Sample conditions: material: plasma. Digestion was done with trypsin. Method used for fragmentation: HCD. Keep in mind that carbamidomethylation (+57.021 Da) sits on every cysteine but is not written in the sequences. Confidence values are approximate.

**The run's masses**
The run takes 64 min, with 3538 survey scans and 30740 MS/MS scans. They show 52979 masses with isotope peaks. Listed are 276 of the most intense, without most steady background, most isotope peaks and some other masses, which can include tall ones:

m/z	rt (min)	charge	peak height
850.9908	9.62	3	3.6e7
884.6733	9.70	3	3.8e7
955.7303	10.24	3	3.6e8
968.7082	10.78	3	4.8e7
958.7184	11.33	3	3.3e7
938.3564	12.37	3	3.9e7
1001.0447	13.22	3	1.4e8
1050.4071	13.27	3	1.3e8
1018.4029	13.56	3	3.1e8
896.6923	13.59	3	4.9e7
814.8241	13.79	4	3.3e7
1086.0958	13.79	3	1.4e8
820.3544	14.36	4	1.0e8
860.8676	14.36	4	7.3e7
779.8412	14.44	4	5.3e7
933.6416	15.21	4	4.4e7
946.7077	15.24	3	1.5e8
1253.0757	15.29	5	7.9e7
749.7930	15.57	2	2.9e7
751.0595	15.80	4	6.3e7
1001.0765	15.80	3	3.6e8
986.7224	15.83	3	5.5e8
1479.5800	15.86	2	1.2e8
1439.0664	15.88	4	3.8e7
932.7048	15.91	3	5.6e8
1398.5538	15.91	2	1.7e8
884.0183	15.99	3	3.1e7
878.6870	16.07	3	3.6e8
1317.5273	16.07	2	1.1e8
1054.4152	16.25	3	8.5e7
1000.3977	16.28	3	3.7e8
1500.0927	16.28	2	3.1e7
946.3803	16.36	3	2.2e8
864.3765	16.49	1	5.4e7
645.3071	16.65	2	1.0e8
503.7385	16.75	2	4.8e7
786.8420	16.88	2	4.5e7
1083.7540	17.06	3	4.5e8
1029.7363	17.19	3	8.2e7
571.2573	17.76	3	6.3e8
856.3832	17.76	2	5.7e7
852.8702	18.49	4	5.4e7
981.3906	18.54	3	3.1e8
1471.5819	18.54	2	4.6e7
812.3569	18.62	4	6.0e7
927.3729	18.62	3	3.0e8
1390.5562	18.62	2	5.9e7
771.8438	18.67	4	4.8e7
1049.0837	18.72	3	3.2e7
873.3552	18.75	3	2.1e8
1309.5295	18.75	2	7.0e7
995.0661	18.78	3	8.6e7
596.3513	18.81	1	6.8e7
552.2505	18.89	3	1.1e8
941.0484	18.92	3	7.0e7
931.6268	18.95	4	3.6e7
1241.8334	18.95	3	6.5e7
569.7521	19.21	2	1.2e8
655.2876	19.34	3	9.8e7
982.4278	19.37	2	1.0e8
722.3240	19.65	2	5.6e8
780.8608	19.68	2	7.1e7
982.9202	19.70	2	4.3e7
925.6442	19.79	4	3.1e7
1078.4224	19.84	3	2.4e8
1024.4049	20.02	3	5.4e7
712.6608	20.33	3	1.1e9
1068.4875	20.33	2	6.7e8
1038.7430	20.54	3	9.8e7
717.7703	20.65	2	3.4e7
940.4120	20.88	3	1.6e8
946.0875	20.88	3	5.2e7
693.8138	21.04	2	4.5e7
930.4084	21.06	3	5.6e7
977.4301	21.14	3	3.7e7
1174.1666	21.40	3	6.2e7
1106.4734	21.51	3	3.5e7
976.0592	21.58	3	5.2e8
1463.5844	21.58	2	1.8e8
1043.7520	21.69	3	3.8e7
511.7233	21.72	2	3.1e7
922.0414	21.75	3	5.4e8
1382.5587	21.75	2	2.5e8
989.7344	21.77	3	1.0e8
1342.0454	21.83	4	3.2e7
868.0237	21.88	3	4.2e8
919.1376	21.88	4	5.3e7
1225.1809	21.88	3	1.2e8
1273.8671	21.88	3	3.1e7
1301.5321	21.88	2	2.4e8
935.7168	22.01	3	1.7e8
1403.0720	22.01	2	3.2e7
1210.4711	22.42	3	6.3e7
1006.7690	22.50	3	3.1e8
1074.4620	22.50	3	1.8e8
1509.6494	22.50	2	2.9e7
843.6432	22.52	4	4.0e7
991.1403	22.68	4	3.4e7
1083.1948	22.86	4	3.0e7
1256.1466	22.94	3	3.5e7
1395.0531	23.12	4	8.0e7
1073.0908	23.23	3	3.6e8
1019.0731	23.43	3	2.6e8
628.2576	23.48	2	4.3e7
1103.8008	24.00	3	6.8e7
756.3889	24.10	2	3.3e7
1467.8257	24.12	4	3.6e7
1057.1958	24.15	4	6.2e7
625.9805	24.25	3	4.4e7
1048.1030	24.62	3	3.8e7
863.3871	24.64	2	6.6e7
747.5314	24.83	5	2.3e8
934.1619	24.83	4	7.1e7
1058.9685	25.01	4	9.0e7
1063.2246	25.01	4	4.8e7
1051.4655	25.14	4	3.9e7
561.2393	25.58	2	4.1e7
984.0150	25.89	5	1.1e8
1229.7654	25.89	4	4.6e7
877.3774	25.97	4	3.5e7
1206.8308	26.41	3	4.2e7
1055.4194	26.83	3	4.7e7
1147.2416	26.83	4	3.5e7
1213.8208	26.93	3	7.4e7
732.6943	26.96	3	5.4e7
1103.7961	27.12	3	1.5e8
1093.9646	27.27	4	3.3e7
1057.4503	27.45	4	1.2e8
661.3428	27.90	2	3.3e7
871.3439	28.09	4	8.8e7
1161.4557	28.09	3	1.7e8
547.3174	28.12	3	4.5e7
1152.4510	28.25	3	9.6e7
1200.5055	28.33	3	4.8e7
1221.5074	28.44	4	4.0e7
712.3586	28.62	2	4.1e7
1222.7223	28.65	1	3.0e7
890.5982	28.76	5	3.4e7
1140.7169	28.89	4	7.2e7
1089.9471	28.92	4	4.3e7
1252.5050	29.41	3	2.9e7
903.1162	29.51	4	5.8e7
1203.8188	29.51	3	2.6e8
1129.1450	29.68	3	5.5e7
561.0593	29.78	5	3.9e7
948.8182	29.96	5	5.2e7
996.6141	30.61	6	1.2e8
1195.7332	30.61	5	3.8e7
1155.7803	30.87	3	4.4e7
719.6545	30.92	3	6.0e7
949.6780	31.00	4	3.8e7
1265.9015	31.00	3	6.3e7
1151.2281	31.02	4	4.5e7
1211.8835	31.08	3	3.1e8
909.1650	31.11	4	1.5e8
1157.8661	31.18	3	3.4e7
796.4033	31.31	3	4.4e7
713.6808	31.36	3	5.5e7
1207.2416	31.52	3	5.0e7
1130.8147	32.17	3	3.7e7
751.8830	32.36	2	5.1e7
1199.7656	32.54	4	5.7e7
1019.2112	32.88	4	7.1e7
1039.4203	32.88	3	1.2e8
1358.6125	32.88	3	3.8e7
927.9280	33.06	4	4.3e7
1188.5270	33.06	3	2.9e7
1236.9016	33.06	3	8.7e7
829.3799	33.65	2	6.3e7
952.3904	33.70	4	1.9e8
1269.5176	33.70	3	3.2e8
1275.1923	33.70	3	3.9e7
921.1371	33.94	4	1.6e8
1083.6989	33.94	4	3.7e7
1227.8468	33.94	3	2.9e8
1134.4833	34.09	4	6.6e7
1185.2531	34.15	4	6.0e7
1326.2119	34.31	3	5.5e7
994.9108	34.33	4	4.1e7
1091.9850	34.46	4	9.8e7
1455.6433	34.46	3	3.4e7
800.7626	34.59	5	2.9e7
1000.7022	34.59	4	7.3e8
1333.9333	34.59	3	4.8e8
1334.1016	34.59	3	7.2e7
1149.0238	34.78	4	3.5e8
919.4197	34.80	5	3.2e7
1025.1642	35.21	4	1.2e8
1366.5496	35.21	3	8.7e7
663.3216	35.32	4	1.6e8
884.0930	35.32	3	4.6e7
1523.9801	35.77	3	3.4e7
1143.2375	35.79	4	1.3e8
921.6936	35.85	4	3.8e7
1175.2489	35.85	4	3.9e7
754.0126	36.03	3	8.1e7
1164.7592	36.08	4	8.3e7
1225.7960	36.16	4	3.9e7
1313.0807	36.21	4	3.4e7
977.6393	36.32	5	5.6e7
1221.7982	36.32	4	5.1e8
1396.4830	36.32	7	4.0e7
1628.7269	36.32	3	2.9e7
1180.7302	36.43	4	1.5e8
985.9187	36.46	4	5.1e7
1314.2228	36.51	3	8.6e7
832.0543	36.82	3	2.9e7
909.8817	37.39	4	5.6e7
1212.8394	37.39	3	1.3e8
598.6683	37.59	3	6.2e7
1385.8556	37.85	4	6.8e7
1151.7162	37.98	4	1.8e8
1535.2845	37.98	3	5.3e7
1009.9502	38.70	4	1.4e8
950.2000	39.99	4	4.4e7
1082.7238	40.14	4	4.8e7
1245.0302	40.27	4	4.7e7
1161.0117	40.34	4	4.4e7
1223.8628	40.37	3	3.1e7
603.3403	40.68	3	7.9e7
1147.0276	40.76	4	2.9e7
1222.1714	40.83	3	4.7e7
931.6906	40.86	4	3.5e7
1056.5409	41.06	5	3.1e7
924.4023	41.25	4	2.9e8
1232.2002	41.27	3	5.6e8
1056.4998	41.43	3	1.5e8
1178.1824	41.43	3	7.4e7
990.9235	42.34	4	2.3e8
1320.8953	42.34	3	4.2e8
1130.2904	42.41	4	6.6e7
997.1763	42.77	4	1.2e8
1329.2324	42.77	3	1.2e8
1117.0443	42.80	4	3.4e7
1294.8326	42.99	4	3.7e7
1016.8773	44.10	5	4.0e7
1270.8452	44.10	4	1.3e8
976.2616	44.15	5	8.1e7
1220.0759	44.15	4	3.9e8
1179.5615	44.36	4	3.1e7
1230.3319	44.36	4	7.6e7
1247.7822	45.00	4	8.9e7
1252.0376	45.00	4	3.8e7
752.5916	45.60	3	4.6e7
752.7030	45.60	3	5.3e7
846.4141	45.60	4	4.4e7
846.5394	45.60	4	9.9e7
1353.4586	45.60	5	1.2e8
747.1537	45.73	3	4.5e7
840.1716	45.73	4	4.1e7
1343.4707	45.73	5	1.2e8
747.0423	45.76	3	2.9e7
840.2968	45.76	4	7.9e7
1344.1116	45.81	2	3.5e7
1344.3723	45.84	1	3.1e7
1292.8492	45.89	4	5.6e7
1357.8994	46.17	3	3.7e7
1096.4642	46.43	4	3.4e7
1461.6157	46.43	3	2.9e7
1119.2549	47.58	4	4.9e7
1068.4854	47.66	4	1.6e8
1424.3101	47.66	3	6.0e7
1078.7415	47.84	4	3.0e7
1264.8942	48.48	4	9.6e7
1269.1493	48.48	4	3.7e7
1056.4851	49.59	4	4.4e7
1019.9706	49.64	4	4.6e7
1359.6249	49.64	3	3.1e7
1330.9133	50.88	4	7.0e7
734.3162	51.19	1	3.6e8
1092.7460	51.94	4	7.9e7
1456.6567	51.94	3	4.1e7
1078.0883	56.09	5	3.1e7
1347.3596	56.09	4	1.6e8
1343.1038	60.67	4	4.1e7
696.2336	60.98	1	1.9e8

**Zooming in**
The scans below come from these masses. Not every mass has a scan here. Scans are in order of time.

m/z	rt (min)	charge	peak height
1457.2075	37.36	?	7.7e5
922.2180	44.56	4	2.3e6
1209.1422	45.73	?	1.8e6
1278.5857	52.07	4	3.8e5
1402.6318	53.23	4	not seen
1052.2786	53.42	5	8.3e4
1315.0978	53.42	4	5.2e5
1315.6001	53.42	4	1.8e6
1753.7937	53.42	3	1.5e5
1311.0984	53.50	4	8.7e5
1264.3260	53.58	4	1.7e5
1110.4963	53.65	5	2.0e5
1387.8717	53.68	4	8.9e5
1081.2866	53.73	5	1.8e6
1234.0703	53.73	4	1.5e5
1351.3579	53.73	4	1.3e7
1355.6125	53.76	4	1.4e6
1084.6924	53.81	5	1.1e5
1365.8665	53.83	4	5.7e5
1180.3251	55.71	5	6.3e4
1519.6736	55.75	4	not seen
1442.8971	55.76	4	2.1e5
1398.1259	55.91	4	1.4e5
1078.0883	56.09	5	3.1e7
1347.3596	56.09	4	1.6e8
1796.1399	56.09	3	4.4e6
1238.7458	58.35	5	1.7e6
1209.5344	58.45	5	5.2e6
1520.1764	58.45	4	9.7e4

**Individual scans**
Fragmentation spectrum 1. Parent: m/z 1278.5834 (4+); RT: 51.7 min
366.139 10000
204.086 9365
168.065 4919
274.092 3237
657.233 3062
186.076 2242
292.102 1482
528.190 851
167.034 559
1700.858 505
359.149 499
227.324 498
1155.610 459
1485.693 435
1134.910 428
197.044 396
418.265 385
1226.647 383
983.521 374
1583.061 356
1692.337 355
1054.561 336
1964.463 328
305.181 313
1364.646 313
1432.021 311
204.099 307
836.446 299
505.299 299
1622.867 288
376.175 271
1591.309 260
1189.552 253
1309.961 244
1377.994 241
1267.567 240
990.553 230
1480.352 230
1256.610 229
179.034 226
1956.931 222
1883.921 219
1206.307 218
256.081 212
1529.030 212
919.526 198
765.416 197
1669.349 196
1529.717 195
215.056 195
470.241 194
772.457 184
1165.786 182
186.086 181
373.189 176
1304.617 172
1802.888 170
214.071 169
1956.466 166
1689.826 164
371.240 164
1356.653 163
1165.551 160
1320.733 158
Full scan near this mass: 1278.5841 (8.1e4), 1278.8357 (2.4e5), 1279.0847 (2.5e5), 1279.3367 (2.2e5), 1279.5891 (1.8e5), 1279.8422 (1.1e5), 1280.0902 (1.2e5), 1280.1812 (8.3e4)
Candidates:
#1 QLAHQSN[Glycan:HexNAc4Hex5NeuAc1]STNIFFSPVSIATAFAM[Oxidation]LSLGTK | 0.90
Marked peaks: 168.065 is HexNAc-2H2O; 186.076 is HexNAc-H2O; 204.086 is HexNAc; 274.092 is NeuAc-H2O; 292.102 is NeuAc; 305.181 is y3; 366.139 is HexHexNAc; 418.265 is y4; 505.299 is y5; 528.190 is Hex2HexNAc; 657.233 is HexHexNAcNeuAc; 765.416 is y7; 772.457 is y8-CH4SO; 836.446 is y8; 919.526 is y9-CH4SO; 983.521 is y9; 1054.561 is y10; 1155.610 is y11; 1226.647 is y12; 1309.961 is Y4+++; 1622.867 is y16; 1700.858 is Y1++; 1964.463 is Y4++

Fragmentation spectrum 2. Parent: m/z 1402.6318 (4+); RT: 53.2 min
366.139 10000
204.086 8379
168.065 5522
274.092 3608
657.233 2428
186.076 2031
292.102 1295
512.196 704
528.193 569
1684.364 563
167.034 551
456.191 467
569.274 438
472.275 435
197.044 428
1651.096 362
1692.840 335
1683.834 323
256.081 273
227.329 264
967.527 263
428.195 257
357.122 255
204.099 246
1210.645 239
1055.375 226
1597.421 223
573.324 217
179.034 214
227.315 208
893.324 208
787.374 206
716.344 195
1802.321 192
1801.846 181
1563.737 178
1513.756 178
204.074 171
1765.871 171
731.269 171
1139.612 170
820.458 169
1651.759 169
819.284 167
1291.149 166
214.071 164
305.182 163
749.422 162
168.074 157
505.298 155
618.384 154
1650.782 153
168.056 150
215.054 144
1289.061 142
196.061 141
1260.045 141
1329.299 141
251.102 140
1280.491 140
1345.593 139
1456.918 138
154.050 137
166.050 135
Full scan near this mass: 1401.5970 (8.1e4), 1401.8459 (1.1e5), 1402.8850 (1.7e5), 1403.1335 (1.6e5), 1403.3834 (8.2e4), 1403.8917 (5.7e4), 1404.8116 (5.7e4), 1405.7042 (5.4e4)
Candidates: unidentified

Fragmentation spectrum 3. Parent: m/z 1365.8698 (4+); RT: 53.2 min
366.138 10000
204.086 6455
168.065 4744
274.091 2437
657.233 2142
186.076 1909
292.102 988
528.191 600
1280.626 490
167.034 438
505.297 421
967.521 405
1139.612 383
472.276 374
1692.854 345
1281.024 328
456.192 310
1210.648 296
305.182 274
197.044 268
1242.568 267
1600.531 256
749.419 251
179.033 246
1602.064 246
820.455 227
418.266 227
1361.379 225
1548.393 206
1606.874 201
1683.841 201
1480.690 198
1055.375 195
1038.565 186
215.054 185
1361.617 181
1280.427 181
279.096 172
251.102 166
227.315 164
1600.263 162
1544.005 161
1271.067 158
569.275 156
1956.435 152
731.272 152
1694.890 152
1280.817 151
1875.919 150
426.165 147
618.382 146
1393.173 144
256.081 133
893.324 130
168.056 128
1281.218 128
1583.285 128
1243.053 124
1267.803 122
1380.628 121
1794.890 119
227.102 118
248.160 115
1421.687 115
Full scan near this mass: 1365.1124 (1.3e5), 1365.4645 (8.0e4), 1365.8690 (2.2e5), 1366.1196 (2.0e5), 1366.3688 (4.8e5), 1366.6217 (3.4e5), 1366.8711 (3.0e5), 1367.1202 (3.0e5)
Candidates:
#1 QLAHQSN[Glycan:HexNAc5Hex6NeuAc1]STNIFFSPVSIATAFAMLSLGTK | 0.90
Marked peaks: 168.065 is HexNAc-2H2O; 186.076 is HexNAc-H2O; 204.086 is HexNAc; 248.160 is y2; 274.091 is NeuAc-H2O; 292.102 is NeuAc; 305.182 is y3; 366.138 is HexHexNAc; 418.266 is y4; 505.297 is y5; 528.191 is Hex2HexNAc; 618.382 is y6; 657.233 is HexHexNAcNeuAc; 749.419 is y7; 820.455 is y8; 967.521 is y9; 1038.565 is y10; 1139.612 is y11; 1210.648 is y12; 1606.874 is y16; 1692.854 is Y1++; 1956.435 is Y4++

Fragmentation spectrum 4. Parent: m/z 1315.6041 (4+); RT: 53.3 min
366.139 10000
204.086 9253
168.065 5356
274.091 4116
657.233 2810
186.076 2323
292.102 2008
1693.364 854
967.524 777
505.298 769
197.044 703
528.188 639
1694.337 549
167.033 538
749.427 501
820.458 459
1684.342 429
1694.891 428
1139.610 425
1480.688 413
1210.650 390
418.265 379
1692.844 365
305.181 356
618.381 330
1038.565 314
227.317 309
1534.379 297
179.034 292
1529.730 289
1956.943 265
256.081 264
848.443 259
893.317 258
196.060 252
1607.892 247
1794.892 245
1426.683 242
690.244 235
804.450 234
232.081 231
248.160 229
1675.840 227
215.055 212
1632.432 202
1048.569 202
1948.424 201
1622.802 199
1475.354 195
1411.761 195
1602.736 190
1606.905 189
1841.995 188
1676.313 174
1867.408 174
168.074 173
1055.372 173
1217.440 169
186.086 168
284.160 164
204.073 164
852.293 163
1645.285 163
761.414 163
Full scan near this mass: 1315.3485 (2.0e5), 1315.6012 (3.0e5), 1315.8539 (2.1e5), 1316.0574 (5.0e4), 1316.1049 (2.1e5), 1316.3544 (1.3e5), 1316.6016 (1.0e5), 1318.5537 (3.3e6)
Candidates: unassigned

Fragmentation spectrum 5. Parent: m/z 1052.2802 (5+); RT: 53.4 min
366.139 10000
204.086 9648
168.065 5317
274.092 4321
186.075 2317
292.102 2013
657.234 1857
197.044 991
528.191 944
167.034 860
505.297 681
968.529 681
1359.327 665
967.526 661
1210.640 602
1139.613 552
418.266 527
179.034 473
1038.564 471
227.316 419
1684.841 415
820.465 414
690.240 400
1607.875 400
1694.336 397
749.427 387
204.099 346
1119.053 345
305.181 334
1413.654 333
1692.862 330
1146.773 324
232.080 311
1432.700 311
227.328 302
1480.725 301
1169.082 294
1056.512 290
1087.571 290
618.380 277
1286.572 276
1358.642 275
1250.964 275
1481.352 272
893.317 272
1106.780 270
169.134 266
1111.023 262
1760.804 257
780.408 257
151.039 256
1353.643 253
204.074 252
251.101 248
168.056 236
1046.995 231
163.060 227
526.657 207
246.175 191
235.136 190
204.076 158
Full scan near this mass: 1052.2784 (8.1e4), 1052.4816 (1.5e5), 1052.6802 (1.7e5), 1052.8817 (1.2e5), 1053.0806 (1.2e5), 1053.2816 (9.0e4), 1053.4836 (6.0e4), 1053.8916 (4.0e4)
Candidates:
#1 QLAHQSN[Glycan:HexNAc4Hex6NeuAc1]STNIFFSPVSIATAFAMLSLGTK | 0.90
Marked peaks: 168.065 is HexNAc-2H2O; 186.075 is HexNAc-H2O; 204.086 is HexNAc; 274.092 is NeuAc-H2O; 292.102 is NeuAc; 305.181 is y3; 366.139 is HexHexNAc; 418.266 is y4; 505.297 is y5; 528.191 is Hex2HexNAc; 618.380 is y6; 657.234 is HexHexNAcNeuAc; 749.427 is y7; 820.465 is y8; 967.526 is y9; 968.529 is y9 isotope; 1038.564 is y10; 1139.613 is y11; 1210.640 is y12; 1358.642 is Y5+++; 1692.862 is Y1++

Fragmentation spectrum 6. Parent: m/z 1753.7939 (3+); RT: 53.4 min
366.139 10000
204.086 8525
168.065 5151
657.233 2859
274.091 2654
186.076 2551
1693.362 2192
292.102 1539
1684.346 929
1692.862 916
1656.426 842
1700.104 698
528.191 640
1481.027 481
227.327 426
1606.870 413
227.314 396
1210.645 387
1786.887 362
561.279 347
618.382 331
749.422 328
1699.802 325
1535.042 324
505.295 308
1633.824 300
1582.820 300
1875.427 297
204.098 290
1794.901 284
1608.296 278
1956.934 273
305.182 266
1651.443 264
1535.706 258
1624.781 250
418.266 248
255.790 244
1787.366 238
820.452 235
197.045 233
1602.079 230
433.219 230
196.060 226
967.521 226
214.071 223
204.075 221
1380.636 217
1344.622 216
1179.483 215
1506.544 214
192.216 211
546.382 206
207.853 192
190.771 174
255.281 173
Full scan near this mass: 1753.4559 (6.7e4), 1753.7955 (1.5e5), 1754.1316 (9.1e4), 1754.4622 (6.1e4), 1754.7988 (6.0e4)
Candidates:
#1 QLAHQSN[Glycan:HexNAc4Hex6NeuAc1]STNIFFSPVSIATAFAMLSLGTK selected as M+2 | 0.90
Marked peaks: 168.065 is HexNAc-2H2O; 186.076 is HexNAc-H2O; 204.086 is HexNAc; 274.091 is NeuAc-H2O; 292.102 is NeuAc; 305.182 is y3; 366.139 is HexHexNAc; 418.266 is y4; 433.219 is b4-NH3; 505.295 is y5; 528.191 is Hex2HexNAc; 561.279 is b5-NH3; 618.382 is y6; 657.233 is HexHexNAcNeuAc; 749.422 is y7; 820.452 is y8; 967.521 is y9; 1210.645 is y12; 1606.870 is y16; 1692.862 is Y1++; 1693.362 is Y1++ isotope; 1875.427 is Y3++

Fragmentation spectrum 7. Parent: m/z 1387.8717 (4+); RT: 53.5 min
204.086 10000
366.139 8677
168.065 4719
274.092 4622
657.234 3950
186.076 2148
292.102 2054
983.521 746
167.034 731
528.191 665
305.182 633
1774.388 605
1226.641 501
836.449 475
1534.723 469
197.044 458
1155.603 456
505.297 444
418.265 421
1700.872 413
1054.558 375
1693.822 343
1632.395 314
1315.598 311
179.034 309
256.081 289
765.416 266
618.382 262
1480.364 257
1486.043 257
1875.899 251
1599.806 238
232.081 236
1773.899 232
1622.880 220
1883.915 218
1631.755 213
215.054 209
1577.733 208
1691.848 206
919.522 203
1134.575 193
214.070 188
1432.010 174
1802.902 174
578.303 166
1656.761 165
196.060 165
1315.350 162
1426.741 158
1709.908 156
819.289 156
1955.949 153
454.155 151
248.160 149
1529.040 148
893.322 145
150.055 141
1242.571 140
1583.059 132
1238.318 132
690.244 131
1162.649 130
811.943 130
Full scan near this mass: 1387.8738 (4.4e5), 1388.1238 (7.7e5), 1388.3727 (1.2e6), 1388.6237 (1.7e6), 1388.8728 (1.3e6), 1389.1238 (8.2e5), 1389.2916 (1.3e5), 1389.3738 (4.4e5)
Candidates: not identified

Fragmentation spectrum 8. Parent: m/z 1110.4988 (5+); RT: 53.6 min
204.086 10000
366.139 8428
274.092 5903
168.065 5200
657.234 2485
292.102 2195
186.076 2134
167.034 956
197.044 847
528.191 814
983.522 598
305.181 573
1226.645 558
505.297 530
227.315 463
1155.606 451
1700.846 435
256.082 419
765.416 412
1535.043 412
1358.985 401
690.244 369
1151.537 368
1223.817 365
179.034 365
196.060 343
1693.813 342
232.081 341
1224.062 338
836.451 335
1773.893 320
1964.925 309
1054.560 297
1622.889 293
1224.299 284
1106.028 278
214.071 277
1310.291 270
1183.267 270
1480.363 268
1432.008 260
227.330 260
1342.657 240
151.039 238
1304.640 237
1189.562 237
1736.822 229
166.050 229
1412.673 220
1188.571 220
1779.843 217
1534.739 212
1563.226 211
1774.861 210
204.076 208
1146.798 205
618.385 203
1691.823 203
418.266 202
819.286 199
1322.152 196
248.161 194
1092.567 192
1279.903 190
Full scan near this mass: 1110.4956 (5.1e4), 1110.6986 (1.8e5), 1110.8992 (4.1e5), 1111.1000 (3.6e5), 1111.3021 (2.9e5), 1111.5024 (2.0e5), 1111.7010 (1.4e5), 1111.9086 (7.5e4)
Candidates:
#1 QLAHQSN[Glycan:HexNAc4Hex5Fuc1NeuAc2]STNIFFSPVSIATAFAM[Oxidation]LSLGTK | 0.90
Marked peaks: 168.065 is HexNAc-2H2O; 186.076 is HexNAc-H2O; 204.086 is HexNAc; 248.161 is y2; 274.092 is NeuAc-H2O; 292.102 is NeuAc; 305.181 is y3; 366.139 is HexHexNAc; 418.266 is y4; 505.297 is y5; 528.191 is Hex2HexNAc; 618.385 is y6; 657.234 is HexHexNAcNeuAc; 765.416 is y7; 836.451 is y8; 983.522 is y9; 1054.560 is y10; 1155.606 is y11; 1226.645 is y12; 1622.889 is y16; 1700.846 is Y1++; 1773.893 is Y1+Fuc++

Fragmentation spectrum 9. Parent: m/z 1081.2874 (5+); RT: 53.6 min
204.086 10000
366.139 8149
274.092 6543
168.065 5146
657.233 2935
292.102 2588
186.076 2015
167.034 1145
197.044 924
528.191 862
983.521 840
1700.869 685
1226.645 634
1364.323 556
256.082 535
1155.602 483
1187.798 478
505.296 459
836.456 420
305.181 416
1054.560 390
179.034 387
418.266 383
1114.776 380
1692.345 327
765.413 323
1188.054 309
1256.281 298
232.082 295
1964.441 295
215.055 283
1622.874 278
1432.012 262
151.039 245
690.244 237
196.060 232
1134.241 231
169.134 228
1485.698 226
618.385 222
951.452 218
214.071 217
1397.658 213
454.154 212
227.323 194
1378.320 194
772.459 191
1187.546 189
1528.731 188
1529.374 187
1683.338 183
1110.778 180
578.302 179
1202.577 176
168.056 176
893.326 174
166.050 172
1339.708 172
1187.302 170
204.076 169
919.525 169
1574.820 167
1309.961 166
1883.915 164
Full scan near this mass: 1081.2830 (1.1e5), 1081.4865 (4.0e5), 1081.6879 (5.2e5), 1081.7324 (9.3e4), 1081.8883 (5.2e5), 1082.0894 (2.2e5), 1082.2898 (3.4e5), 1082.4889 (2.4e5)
Candidates:
#1 QLAHQSN[Glycan:HexNAc4Hex5NeuAc2]STNIFFSPVSIATAFAM[Oxidation]LSLGTK | 0.90
Marked peaks: 168.065 is HexNAc-2H2O; 186.076 is HexNAc-H2O; 204.086 is HexNAc; 274.092 is NeuAc-H2O; 292.102 is NeuAc; 305.181 is y3; 366.139 is HexHexNAc; 418.266 is y4; 505.296 is y5; 528.191 is Hex2HexNAc; 578.302 is b5; 618.385 is y6; 657.233 is HexHexNAcNeuAc; 765.413 is y7; 772.459 is y8-CH4SO; 836.456 is y8; 919.525 is y9-CH4SO; 983.521 is y9; 1054.560 is y10; 1134.241 is Y1+++; 1155.602 is y11; 1226.645 is y12; 1309.961 is Y4+++; 1339.708 is y13; 1622.874 is y16; 1700.869 is Y1++; 1964.441 is Y4++

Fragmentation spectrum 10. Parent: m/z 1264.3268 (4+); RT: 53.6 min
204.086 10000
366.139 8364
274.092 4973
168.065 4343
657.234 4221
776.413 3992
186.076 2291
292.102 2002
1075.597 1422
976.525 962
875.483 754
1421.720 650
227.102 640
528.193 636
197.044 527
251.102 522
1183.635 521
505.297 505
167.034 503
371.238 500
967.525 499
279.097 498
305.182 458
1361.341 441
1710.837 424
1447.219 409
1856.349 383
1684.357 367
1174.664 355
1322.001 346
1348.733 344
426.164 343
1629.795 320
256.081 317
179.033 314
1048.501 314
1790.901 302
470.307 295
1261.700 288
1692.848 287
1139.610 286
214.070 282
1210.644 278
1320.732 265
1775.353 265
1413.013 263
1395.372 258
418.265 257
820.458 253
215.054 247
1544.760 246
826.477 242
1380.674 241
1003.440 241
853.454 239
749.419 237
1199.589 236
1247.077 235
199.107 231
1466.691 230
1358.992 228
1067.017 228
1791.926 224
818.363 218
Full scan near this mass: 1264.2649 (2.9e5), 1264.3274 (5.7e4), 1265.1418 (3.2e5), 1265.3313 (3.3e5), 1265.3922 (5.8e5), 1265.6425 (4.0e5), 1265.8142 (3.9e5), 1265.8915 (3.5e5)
Candidates: no confident match

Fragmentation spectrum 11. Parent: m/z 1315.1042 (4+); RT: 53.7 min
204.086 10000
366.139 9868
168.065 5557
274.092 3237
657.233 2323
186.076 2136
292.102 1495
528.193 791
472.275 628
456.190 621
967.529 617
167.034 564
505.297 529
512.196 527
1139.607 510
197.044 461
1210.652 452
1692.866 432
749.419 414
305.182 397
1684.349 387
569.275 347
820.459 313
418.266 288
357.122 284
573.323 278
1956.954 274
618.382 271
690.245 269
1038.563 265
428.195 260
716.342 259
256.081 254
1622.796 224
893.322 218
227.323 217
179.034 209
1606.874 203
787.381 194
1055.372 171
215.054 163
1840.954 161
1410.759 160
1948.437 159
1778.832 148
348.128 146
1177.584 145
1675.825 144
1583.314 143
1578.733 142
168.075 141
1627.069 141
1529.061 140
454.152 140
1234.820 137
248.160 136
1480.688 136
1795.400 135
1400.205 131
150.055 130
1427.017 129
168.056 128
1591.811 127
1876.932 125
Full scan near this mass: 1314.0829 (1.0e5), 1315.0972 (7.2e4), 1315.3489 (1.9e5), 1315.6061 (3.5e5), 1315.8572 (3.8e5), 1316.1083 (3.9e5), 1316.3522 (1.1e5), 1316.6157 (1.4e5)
Candidates: unassigned

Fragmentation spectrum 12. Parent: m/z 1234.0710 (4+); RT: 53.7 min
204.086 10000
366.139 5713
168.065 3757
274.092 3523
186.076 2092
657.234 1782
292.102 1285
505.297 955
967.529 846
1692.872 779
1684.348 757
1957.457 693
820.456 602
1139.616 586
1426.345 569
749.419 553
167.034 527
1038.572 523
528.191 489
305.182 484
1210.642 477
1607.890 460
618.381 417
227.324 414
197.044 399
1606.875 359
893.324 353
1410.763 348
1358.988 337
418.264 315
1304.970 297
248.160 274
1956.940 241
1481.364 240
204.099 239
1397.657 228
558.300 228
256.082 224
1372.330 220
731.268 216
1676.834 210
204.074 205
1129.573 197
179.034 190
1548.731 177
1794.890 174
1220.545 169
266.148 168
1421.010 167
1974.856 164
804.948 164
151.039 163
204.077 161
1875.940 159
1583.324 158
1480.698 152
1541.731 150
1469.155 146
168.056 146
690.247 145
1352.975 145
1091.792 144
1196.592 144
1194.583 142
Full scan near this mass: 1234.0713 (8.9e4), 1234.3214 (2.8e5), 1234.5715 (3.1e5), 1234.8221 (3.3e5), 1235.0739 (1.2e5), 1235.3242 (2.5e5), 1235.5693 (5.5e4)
Candidates:
#1 QLAHQSN[Glycan:HexNAc4Hex4NeuAc1]STNIFFSPVSIATAFAMLSLGTK | 0.90
Marked peaks: 168.065 is HexNAc-2H2O; 186.076 is HexNAc-H2O; 204.086 is HexNAc; 248.160 is y2; 274.092 is NeuAc-H2O; 292.102 is NeuAc; 305.182 is y3; 366.139 is HexHexNAc; 418.264 is y4; 505.297 is y5; 528.191 is Hex2HexNAc; 618.381 is y6; 657.234 is HexHexNAcNeuAc; 749.419 is y7; 820.456 is y8; 967.529 is y9; 1038.572 is y10; 1139.616 is y11; 1194.583 is b11; 1196.592 is Y2+++; 1210.642 is y12; 1410.763 is y14; 1606.875 is y16; 1607.890 is y16 isotope; 1692.872 is Y1++

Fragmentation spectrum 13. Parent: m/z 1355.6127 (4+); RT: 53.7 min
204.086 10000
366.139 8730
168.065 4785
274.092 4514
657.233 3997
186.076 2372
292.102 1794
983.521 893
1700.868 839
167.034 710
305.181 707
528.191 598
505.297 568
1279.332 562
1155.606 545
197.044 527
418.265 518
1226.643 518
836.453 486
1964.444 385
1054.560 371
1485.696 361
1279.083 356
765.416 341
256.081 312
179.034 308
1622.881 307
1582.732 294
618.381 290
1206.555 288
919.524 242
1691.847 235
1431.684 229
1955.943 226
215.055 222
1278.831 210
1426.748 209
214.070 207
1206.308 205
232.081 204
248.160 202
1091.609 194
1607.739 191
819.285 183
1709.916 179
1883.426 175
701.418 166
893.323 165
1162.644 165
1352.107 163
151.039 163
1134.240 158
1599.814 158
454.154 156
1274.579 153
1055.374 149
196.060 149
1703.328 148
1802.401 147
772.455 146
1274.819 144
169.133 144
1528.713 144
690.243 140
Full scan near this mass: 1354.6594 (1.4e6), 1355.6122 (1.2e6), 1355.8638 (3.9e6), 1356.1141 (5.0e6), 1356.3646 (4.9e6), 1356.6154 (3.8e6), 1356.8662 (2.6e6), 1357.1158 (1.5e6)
Candidates:
#1 QLAHQSNSTNIFFSPVSIATAFAM[Oxidation]LSLGTK carrying about 2222 Da of N-glycan of unsettled composition | 0.90
Marked peaks: 168.065 is HexNAc-2H2O; 186.076 is HexNAc-H2O; 204.086 is HexNAc; 248.160 is y2; 274.092 is NeuAc-H2O; 292.102 is NeuAc; 305.181 is y3; 366.139 is HexHexNAc; 418.265 is y4; 505.297 is y5; 528.191 is Hex2HexNAc; 618.381 is y6; 657.233 is HexHexNAcNeuAc; 701.418 is y7-CH4SO; 765.416 is y7; 772.455 is y8-CH4SO; 836.453 is y8; 919.524 is y9-CH4SO; 983.521 is y9; 1054.560 is y10; 1091.609 is y11-CH4SO; 1134.240 is Y1+++; 1155.606 is y11; 1162.644 is y12-CH4SO; 1226.643 is y12; 1426.748 is y14; 1622.881 is y16; 1700.868 is Y1++; 1709.916 is y17; 1802.401 is Y2++; 1883.426 is Y3++; 1964.444 is Y4++

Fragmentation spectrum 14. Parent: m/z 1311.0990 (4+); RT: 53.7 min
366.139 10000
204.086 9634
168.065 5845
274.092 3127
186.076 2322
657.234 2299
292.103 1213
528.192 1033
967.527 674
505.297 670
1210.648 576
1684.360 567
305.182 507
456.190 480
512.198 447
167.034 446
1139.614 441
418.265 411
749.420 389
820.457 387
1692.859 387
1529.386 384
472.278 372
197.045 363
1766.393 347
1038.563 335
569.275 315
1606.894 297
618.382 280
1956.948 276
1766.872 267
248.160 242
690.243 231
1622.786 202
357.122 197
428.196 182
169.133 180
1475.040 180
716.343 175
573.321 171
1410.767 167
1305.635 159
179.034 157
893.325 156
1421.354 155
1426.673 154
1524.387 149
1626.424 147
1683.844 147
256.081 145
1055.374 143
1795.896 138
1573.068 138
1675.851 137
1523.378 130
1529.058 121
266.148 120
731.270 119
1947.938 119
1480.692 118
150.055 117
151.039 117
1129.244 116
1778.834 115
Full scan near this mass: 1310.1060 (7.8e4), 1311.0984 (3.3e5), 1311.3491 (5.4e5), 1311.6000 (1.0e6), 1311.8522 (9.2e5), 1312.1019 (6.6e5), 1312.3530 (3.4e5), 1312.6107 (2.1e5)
Candidates: no reliable match

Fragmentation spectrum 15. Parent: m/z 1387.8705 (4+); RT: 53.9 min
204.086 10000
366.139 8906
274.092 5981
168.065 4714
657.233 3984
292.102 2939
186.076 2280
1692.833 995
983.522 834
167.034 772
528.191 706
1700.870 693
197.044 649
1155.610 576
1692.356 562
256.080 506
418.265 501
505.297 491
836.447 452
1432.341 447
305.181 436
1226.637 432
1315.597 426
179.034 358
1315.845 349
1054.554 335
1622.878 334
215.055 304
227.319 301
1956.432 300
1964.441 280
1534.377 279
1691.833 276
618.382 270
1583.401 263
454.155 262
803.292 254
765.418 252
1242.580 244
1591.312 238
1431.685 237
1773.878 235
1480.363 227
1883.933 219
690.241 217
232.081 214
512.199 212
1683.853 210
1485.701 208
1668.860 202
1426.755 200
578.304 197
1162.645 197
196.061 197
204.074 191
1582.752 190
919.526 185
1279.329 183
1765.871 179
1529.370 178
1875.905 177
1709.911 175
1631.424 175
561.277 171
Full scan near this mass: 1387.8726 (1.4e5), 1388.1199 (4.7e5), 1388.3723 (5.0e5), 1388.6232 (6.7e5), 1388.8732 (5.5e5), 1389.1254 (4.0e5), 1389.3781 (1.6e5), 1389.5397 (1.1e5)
Candidates:
#1 QLAHQSN[Glycan:HexNAc4Hex5Fuc1NeuAc2]STNIFFSPVSIATAFAM[Oxidation]LSLGTK | 0.90
Marked peaks: 168.065 is HexNAc-2H2O; 186.076 is HexNAc-H2O; 204.086 is HexNAc; 274.092 is NeuAc-H2O; 292.102 is NeuAc; 305.181 is y3; 366.139 is HexHexNAc; 418.265 is y4; 505.297 is y5; 512.199 is HexHexNAcFuc; 528.191 is Hex2HexNAc; 561.277 is b5-NH3; 578.304 is b5; 618.382 is y6; 657.233 is HexHexNAcNeuAc; 765.418 is y7; 836.447 is y8; 919.526 is y9-CH4SO; 983.522 is y9; 1054.554 is y10; 1155.610 is y11; 1162.645 is y12-CH4SO; 1226.637 is y12; 1426.755 is y14; 1622.878 is y16; 1700.870 is Y1++; 1709.911 is y17; 1773.878 is Y1+Fuc++; 1964.441 is Y4++

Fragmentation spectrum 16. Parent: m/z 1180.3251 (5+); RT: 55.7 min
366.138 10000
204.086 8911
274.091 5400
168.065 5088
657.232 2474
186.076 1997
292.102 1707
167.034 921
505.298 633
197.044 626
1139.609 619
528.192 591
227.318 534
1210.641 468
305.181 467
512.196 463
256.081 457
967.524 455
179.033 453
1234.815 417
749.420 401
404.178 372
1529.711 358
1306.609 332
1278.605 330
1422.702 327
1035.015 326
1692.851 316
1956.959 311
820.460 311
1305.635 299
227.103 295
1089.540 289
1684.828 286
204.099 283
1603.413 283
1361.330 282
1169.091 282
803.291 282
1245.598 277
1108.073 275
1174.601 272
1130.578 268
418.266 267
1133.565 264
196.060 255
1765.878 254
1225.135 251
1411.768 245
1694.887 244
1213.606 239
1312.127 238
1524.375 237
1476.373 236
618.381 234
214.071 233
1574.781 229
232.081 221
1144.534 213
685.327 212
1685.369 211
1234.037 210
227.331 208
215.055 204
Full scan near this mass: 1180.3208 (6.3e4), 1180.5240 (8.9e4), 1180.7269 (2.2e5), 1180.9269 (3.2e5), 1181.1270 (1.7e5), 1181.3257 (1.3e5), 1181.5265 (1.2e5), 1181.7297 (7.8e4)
Candidates:
#1 QLAHQSN[Glycan:HexNAc5Hex6Fuc1NeuAc2]STNIFFSPVSIATAFAMLSLGTK | 0.90
Marked peaks: 168.065 is HexNAc-2H2O; 186.076 is HexNAc-H2O; 204.086 is HexNAc; 274.091 is NeuAc-H2O; 292.102 is NeuAc; 305.181 is y3; 366.138 is HexHexNAc; 418.266 is y4; 505.298 is y5; 512.196 is HexHexNAcFuc; 528.192 is Hex2HexNAc; 618.381 is y6; 657.232 is HexHexNAcNeuAc; 749.420 is y7; 820.460 is y8; 967.524 is y9; 1139.609 is y11; 1210.641 is y12; 1692.851 is Y1++; 1765.878 is Y1+Fuc++

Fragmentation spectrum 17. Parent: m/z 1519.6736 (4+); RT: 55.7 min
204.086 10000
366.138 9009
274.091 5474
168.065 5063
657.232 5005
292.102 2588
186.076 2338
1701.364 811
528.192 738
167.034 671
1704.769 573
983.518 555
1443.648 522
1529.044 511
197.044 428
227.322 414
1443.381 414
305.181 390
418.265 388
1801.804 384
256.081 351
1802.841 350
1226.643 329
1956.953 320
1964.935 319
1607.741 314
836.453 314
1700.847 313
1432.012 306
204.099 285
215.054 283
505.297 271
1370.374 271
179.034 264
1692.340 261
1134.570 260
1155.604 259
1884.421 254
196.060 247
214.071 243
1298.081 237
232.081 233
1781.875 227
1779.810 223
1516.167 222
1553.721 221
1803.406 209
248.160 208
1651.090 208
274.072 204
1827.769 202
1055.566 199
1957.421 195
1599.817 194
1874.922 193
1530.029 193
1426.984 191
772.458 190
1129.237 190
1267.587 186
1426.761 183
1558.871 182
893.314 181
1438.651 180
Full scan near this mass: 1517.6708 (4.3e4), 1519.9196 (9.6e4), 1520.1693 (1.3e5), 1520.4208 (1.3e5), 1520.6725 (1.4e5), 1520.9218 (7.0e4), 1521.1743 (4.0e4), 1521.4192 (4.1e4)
Candidates: no reliable match

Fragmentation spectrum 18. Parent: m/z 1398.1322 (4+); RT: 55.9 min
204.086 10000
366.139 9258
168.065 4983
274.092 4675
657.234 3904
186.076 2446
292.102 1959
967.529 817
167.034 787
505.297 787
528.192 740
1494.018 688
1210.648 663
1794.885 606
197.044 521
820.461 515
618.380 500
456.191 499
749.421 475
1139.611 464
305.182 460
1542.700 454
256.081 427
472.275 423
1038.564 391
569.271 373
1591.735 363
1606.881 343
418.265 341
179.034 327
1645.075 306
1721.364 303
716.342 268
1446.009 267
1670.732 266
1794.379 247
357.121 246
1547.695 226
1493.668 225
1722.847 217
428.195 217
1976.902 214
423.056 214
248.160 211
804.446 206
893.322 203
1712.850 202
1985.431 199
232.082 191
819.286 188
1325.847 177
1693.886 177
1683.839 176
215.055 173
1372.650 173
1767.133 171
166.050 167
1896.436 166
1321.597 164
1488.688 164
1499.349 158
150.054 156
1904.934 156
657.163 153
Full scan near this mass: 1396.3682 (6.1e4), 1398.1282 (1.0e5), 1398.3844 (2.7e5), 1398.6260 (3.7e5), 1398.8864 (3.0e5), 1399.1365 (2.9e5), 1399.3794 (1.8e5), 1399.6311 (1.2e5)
Candidates: unidentified

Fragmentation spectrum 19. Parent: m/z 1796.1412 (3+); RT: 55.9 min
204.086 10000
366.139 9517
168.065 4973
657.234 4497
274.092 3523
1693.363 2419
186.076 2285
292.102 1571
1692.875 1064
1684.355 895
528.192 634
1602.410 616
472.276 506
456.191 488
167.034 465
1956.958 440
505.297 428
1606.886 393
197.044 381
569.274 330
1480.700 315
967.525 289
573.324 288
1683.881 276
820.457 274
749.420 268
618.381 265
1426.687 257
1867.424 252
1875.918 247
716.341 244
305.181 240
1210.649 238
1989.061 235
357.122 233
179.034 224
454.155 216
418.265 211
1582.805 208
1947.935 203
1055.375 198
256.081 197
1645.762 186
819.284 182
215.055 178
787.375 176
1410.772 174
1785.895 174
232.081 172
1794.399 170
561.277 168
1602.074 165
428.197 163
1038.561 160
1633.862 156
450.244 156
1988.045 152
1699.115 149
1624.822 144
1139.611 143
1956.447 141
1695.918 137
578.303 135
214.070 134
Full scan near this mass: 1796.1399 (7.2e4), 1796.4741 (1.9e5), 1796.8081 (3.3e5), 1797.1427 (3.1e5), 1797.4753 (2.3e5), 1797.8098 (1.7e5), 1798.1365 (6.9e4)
Candidates:
#1 QLAHQSN[Glycan:HexNAc4Hex5NeuAc2]STNIFFSPVSIATAFAMLSLGTK | 0.90
Marked peaks: 168.065 is HexNAc-2H2O; 186.076 is HexNAc-H2O; 204.086 is HexNAc; 274.092 is NeuAc-H2O; 292.102 is NeuAc; 305.181 is y3; 366.139 is HexHexNAc; 418.265 is y4; 450.244 is b4; 505.297 is y5; 528.192 is Hex2HexNAc; 561.277 is b5-NH3; 578.303 is b5; 618.381 is y6; 657.234 is HexHexNAcNeuAc; 749.420 is y7; 820.457 is y8; 967.525 is y9; 1038.561 is y10; 1139.611 is y11; 1210.649 is y12; 1410.772 is y14; 1606.886 is y16; 1794.399 is Y2++; 1956.447 is Y4++; 1956.958 is Y4++ isotope; 1988.045 is y19; 1989.061 is y19 isotope

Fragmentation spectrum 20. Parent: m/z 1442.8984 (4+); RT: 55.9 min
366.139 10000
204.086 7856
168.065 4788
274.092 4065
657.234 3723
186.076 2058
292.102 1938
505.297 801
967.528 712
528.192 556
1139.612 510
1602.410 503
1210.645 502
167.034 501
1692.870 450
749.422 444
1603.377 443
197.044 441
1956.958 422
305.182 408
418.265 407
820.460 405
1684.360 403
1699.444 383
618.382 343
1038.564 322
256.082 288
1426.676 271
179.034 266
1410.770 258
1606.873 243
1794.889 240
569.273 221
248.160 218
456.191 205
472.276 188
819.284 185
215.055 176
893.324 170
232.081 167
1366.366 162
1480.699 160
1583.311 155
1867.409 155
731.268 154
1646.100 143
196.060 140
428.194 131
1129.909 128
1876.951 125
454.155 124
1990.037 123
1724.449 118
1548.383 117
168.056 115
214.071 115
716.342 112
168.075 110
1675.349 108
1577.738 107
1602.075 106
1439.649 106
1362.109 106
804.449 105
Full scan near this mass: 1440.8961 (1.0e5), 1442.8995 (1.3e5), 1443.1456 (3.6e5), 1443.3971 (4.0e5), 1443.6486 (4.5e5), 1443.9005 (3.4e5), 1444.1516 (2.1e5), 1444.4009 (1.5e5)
Candidates: no confident match

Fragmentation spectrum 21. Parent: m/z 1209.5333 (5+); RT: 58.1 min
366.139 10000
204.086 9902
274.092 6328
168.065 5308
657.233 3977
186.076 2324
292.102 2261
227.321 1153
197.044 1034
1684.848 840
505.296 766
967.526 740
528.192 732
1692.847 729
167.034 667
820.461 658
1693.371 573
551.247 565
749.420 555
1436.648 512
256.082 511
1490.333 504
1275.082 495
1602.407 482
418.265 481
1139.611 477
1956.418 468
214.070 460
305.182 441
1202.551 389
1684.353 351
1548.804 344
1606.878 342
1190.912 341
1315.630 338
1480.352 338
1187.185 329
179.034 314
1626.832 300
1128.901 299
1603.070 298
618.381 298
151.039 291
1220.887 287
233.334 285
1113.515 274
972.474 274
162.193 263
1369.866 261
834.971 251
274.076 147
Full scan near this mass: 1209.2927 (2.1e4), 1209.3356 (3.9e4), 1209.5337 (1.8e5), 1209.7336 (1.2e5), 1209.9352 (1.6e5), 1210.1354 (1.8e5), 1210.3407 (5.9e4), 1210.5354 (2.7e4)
Candidates: unassigned

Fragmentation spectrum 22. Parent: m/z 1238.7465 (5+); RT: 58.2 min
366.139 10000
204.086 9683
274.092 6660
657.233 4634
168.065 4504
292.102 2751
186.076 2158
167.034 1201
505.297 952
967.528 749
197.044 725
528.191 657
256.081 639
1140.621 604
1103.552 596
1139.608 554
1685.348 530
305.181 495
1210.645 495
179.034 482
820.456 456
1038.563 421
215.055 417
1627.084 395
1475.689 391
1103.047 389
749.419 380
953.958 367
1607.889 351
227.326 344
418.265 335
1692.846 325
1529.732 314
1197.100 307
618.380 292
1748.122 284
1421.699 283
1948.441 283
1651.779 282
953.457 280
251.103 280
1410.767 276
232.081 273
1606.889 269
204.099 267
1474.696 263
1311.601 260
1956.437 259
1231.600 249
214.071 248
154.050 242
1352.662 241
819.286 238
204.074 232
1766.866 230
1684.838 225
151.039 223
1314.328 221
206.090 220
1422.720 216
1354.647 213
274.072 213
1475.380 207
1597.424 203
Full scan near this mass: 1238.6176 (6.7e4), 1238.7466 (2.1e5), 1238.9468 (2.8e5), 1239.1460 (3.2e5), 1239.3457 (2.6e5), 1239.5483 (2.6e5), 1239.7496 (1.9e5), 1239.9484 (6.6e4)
Candidates:
#1 QLAHQSN[Glycan:HexNAc5Hex6Fuc1NeuAc3]STNIFFSPVSIATAFAMLSLGTK selected as M+1 | 0.90
Marked peaks: 168.065 is HexNAc-2H2O; 186.076 is HexNAc-H2O; 204.086 is HexNAc; 274.092 is NeuAc-H2O; 292.102 is NeuAc; 305.181 is y3; 366.139 is HexHexNAc; 418.265 is y4; 505.297 is y5; 528.191 is Hex2HexNAc; 618.380 is y6; 657.233 is HexHexNAcNeuAc; 749.419 is y7; 820.456 is y8; 967.528 is y9; 1038.563 is y10; 1139.608 is y11; 1140.621 is y11 isotope; 1210.645 is y12; 1410.767 is y14; 1606.889 is y16; 1607.889 is y16 isotope; 1692.846 is Y1++; 1956.437 is Y4++

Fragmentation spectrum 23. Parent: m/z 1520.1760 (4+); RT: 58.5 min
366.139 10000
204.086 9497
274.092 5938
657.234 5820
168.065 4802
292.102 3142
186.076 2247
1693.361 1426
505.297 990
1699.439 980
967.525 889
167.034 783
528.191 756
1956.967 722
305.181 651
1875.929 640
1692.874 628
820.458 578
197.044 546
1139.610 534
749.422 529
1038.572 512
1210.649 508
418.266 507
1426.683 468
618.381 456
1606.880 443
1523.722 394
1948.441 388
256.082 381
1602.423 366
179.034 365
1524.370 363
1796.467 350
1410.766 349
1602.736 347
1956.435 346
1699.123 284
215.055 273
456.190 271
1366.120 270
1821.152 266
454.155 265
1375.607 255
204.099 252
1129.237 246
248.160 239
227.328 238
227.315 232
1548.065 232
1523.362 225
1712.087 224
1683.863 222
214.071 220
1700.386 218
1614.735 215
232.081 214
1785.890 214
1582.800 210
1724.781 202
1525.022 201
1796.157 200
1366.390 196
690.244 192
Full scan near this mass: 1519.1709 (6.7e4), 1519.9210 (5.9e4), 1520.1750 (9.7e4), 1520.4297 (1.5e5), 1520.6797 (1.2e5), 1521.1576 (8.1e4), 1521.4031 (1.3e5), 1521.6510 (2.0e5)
Candidates: no reliable match

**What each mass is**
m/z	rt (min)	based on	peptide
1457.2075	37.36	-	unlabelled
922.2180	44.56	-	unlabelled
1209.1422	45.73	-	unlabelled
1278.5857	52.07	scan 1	QLAHQSN[Glycan:HexNAc4Hex5NeuAc1]STNIFFSPVSIATAFAM[Oxidation]LSLGTK
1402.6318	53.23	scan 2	unlabelled
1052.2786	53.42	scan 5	QLAHQSN[Glycan:HexNAc4Hex6NeuAc1]STNIFFSPVSIATAFAMLSLGTK
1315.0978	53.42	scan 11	unlabelled
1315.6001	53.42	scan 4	unlabelled
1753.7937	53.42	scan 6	QLAHQSN[Glycan:HexNAc4Hex6NeuAc1]STNIFFSPVSIATAFAMLSLGTK selected as M+2
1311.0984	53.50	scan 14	unlabelled
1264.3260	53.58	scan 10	unlabelled
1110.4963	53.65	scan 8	QLAHQSN[Glycan:HexNAc4Hex5Fuc1NeuAc2]STNIFFSPVSIATAFAM[Oxidation]LSLGTK
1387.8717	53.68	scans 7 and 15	QLAHQSN[Glycan:HexNAc4Hex5Fuc1NeuAc2]STNIFFSPVSIATAFAM[Oxidation]LSLGTK
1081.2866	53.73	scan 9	QLAHQSN[Glycan:HexNAc4Hex5NeuAc2]STNIFFSPVSIATAFAM[Oxidation]LSLGTK
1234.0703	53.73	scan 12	QLAHQSN[Glycan:HexNAc4Hex4NeuAc1]STNIFFSPVSIATAFAMLSLGTK
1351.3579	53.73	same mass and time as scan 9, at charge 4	QLAHQSN[Glycan:HexNAc4Hex5NeuAc2]STNIFFSPVSIATAFAM[Oxidation]LSLGTK
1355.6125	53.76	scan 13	QLAHQSNSTNIFFSPVSIATAFAM[Oxidation]LSLGTK with an N-glycan of about 2222 Da, composition not settled
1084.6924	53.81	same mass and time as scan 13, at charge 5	QLAHQSNSTNIFFSPVSIATAFAM[Oxidation]LSLGTK plus an N-glycan near 2222 Da; its composition is open
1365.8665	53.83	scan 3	QLAHQSN[Glycan:HexNAc5Hex6NeuAc1]STNIFFSPVSIATAFAMLSLGTK
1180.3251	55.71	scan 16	QLAHQSN[Glycan:HexNAc5Hex6Fuc1NeuAc2]STNIFFSPVSIATAFAMLSLGTK
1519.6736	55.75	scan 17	unlabelled
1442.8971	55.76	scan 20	unlabelled
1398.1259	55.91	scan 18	unlabelled
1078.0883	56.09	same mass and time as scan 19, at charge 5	QLAHQSN[Glycan:HexNAc4Hex5NeuAc2]STNIFFSPVSIATAFAMLSLGTK
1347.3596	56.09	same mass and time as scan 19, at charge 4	QLAHQSN[Glycan:HexNAc4Hex5NeuAc2]STNIFFSPVSIATAFAMLSLGTK
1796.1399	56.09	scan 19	QLAHQSN[Glycan:HexNAc4Hex5NeuAc2]STNIFFSPVSIATAFAMLSLGTK
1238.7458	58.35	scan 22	QLAHQSN[Glycan:HexNAc5Hex6Fuc1NeuAc3]STNIFFSPVSIATAFAMLSLGTK selected as M+1
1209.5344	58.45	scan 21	unlabelled
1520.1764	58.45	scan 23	unlabelled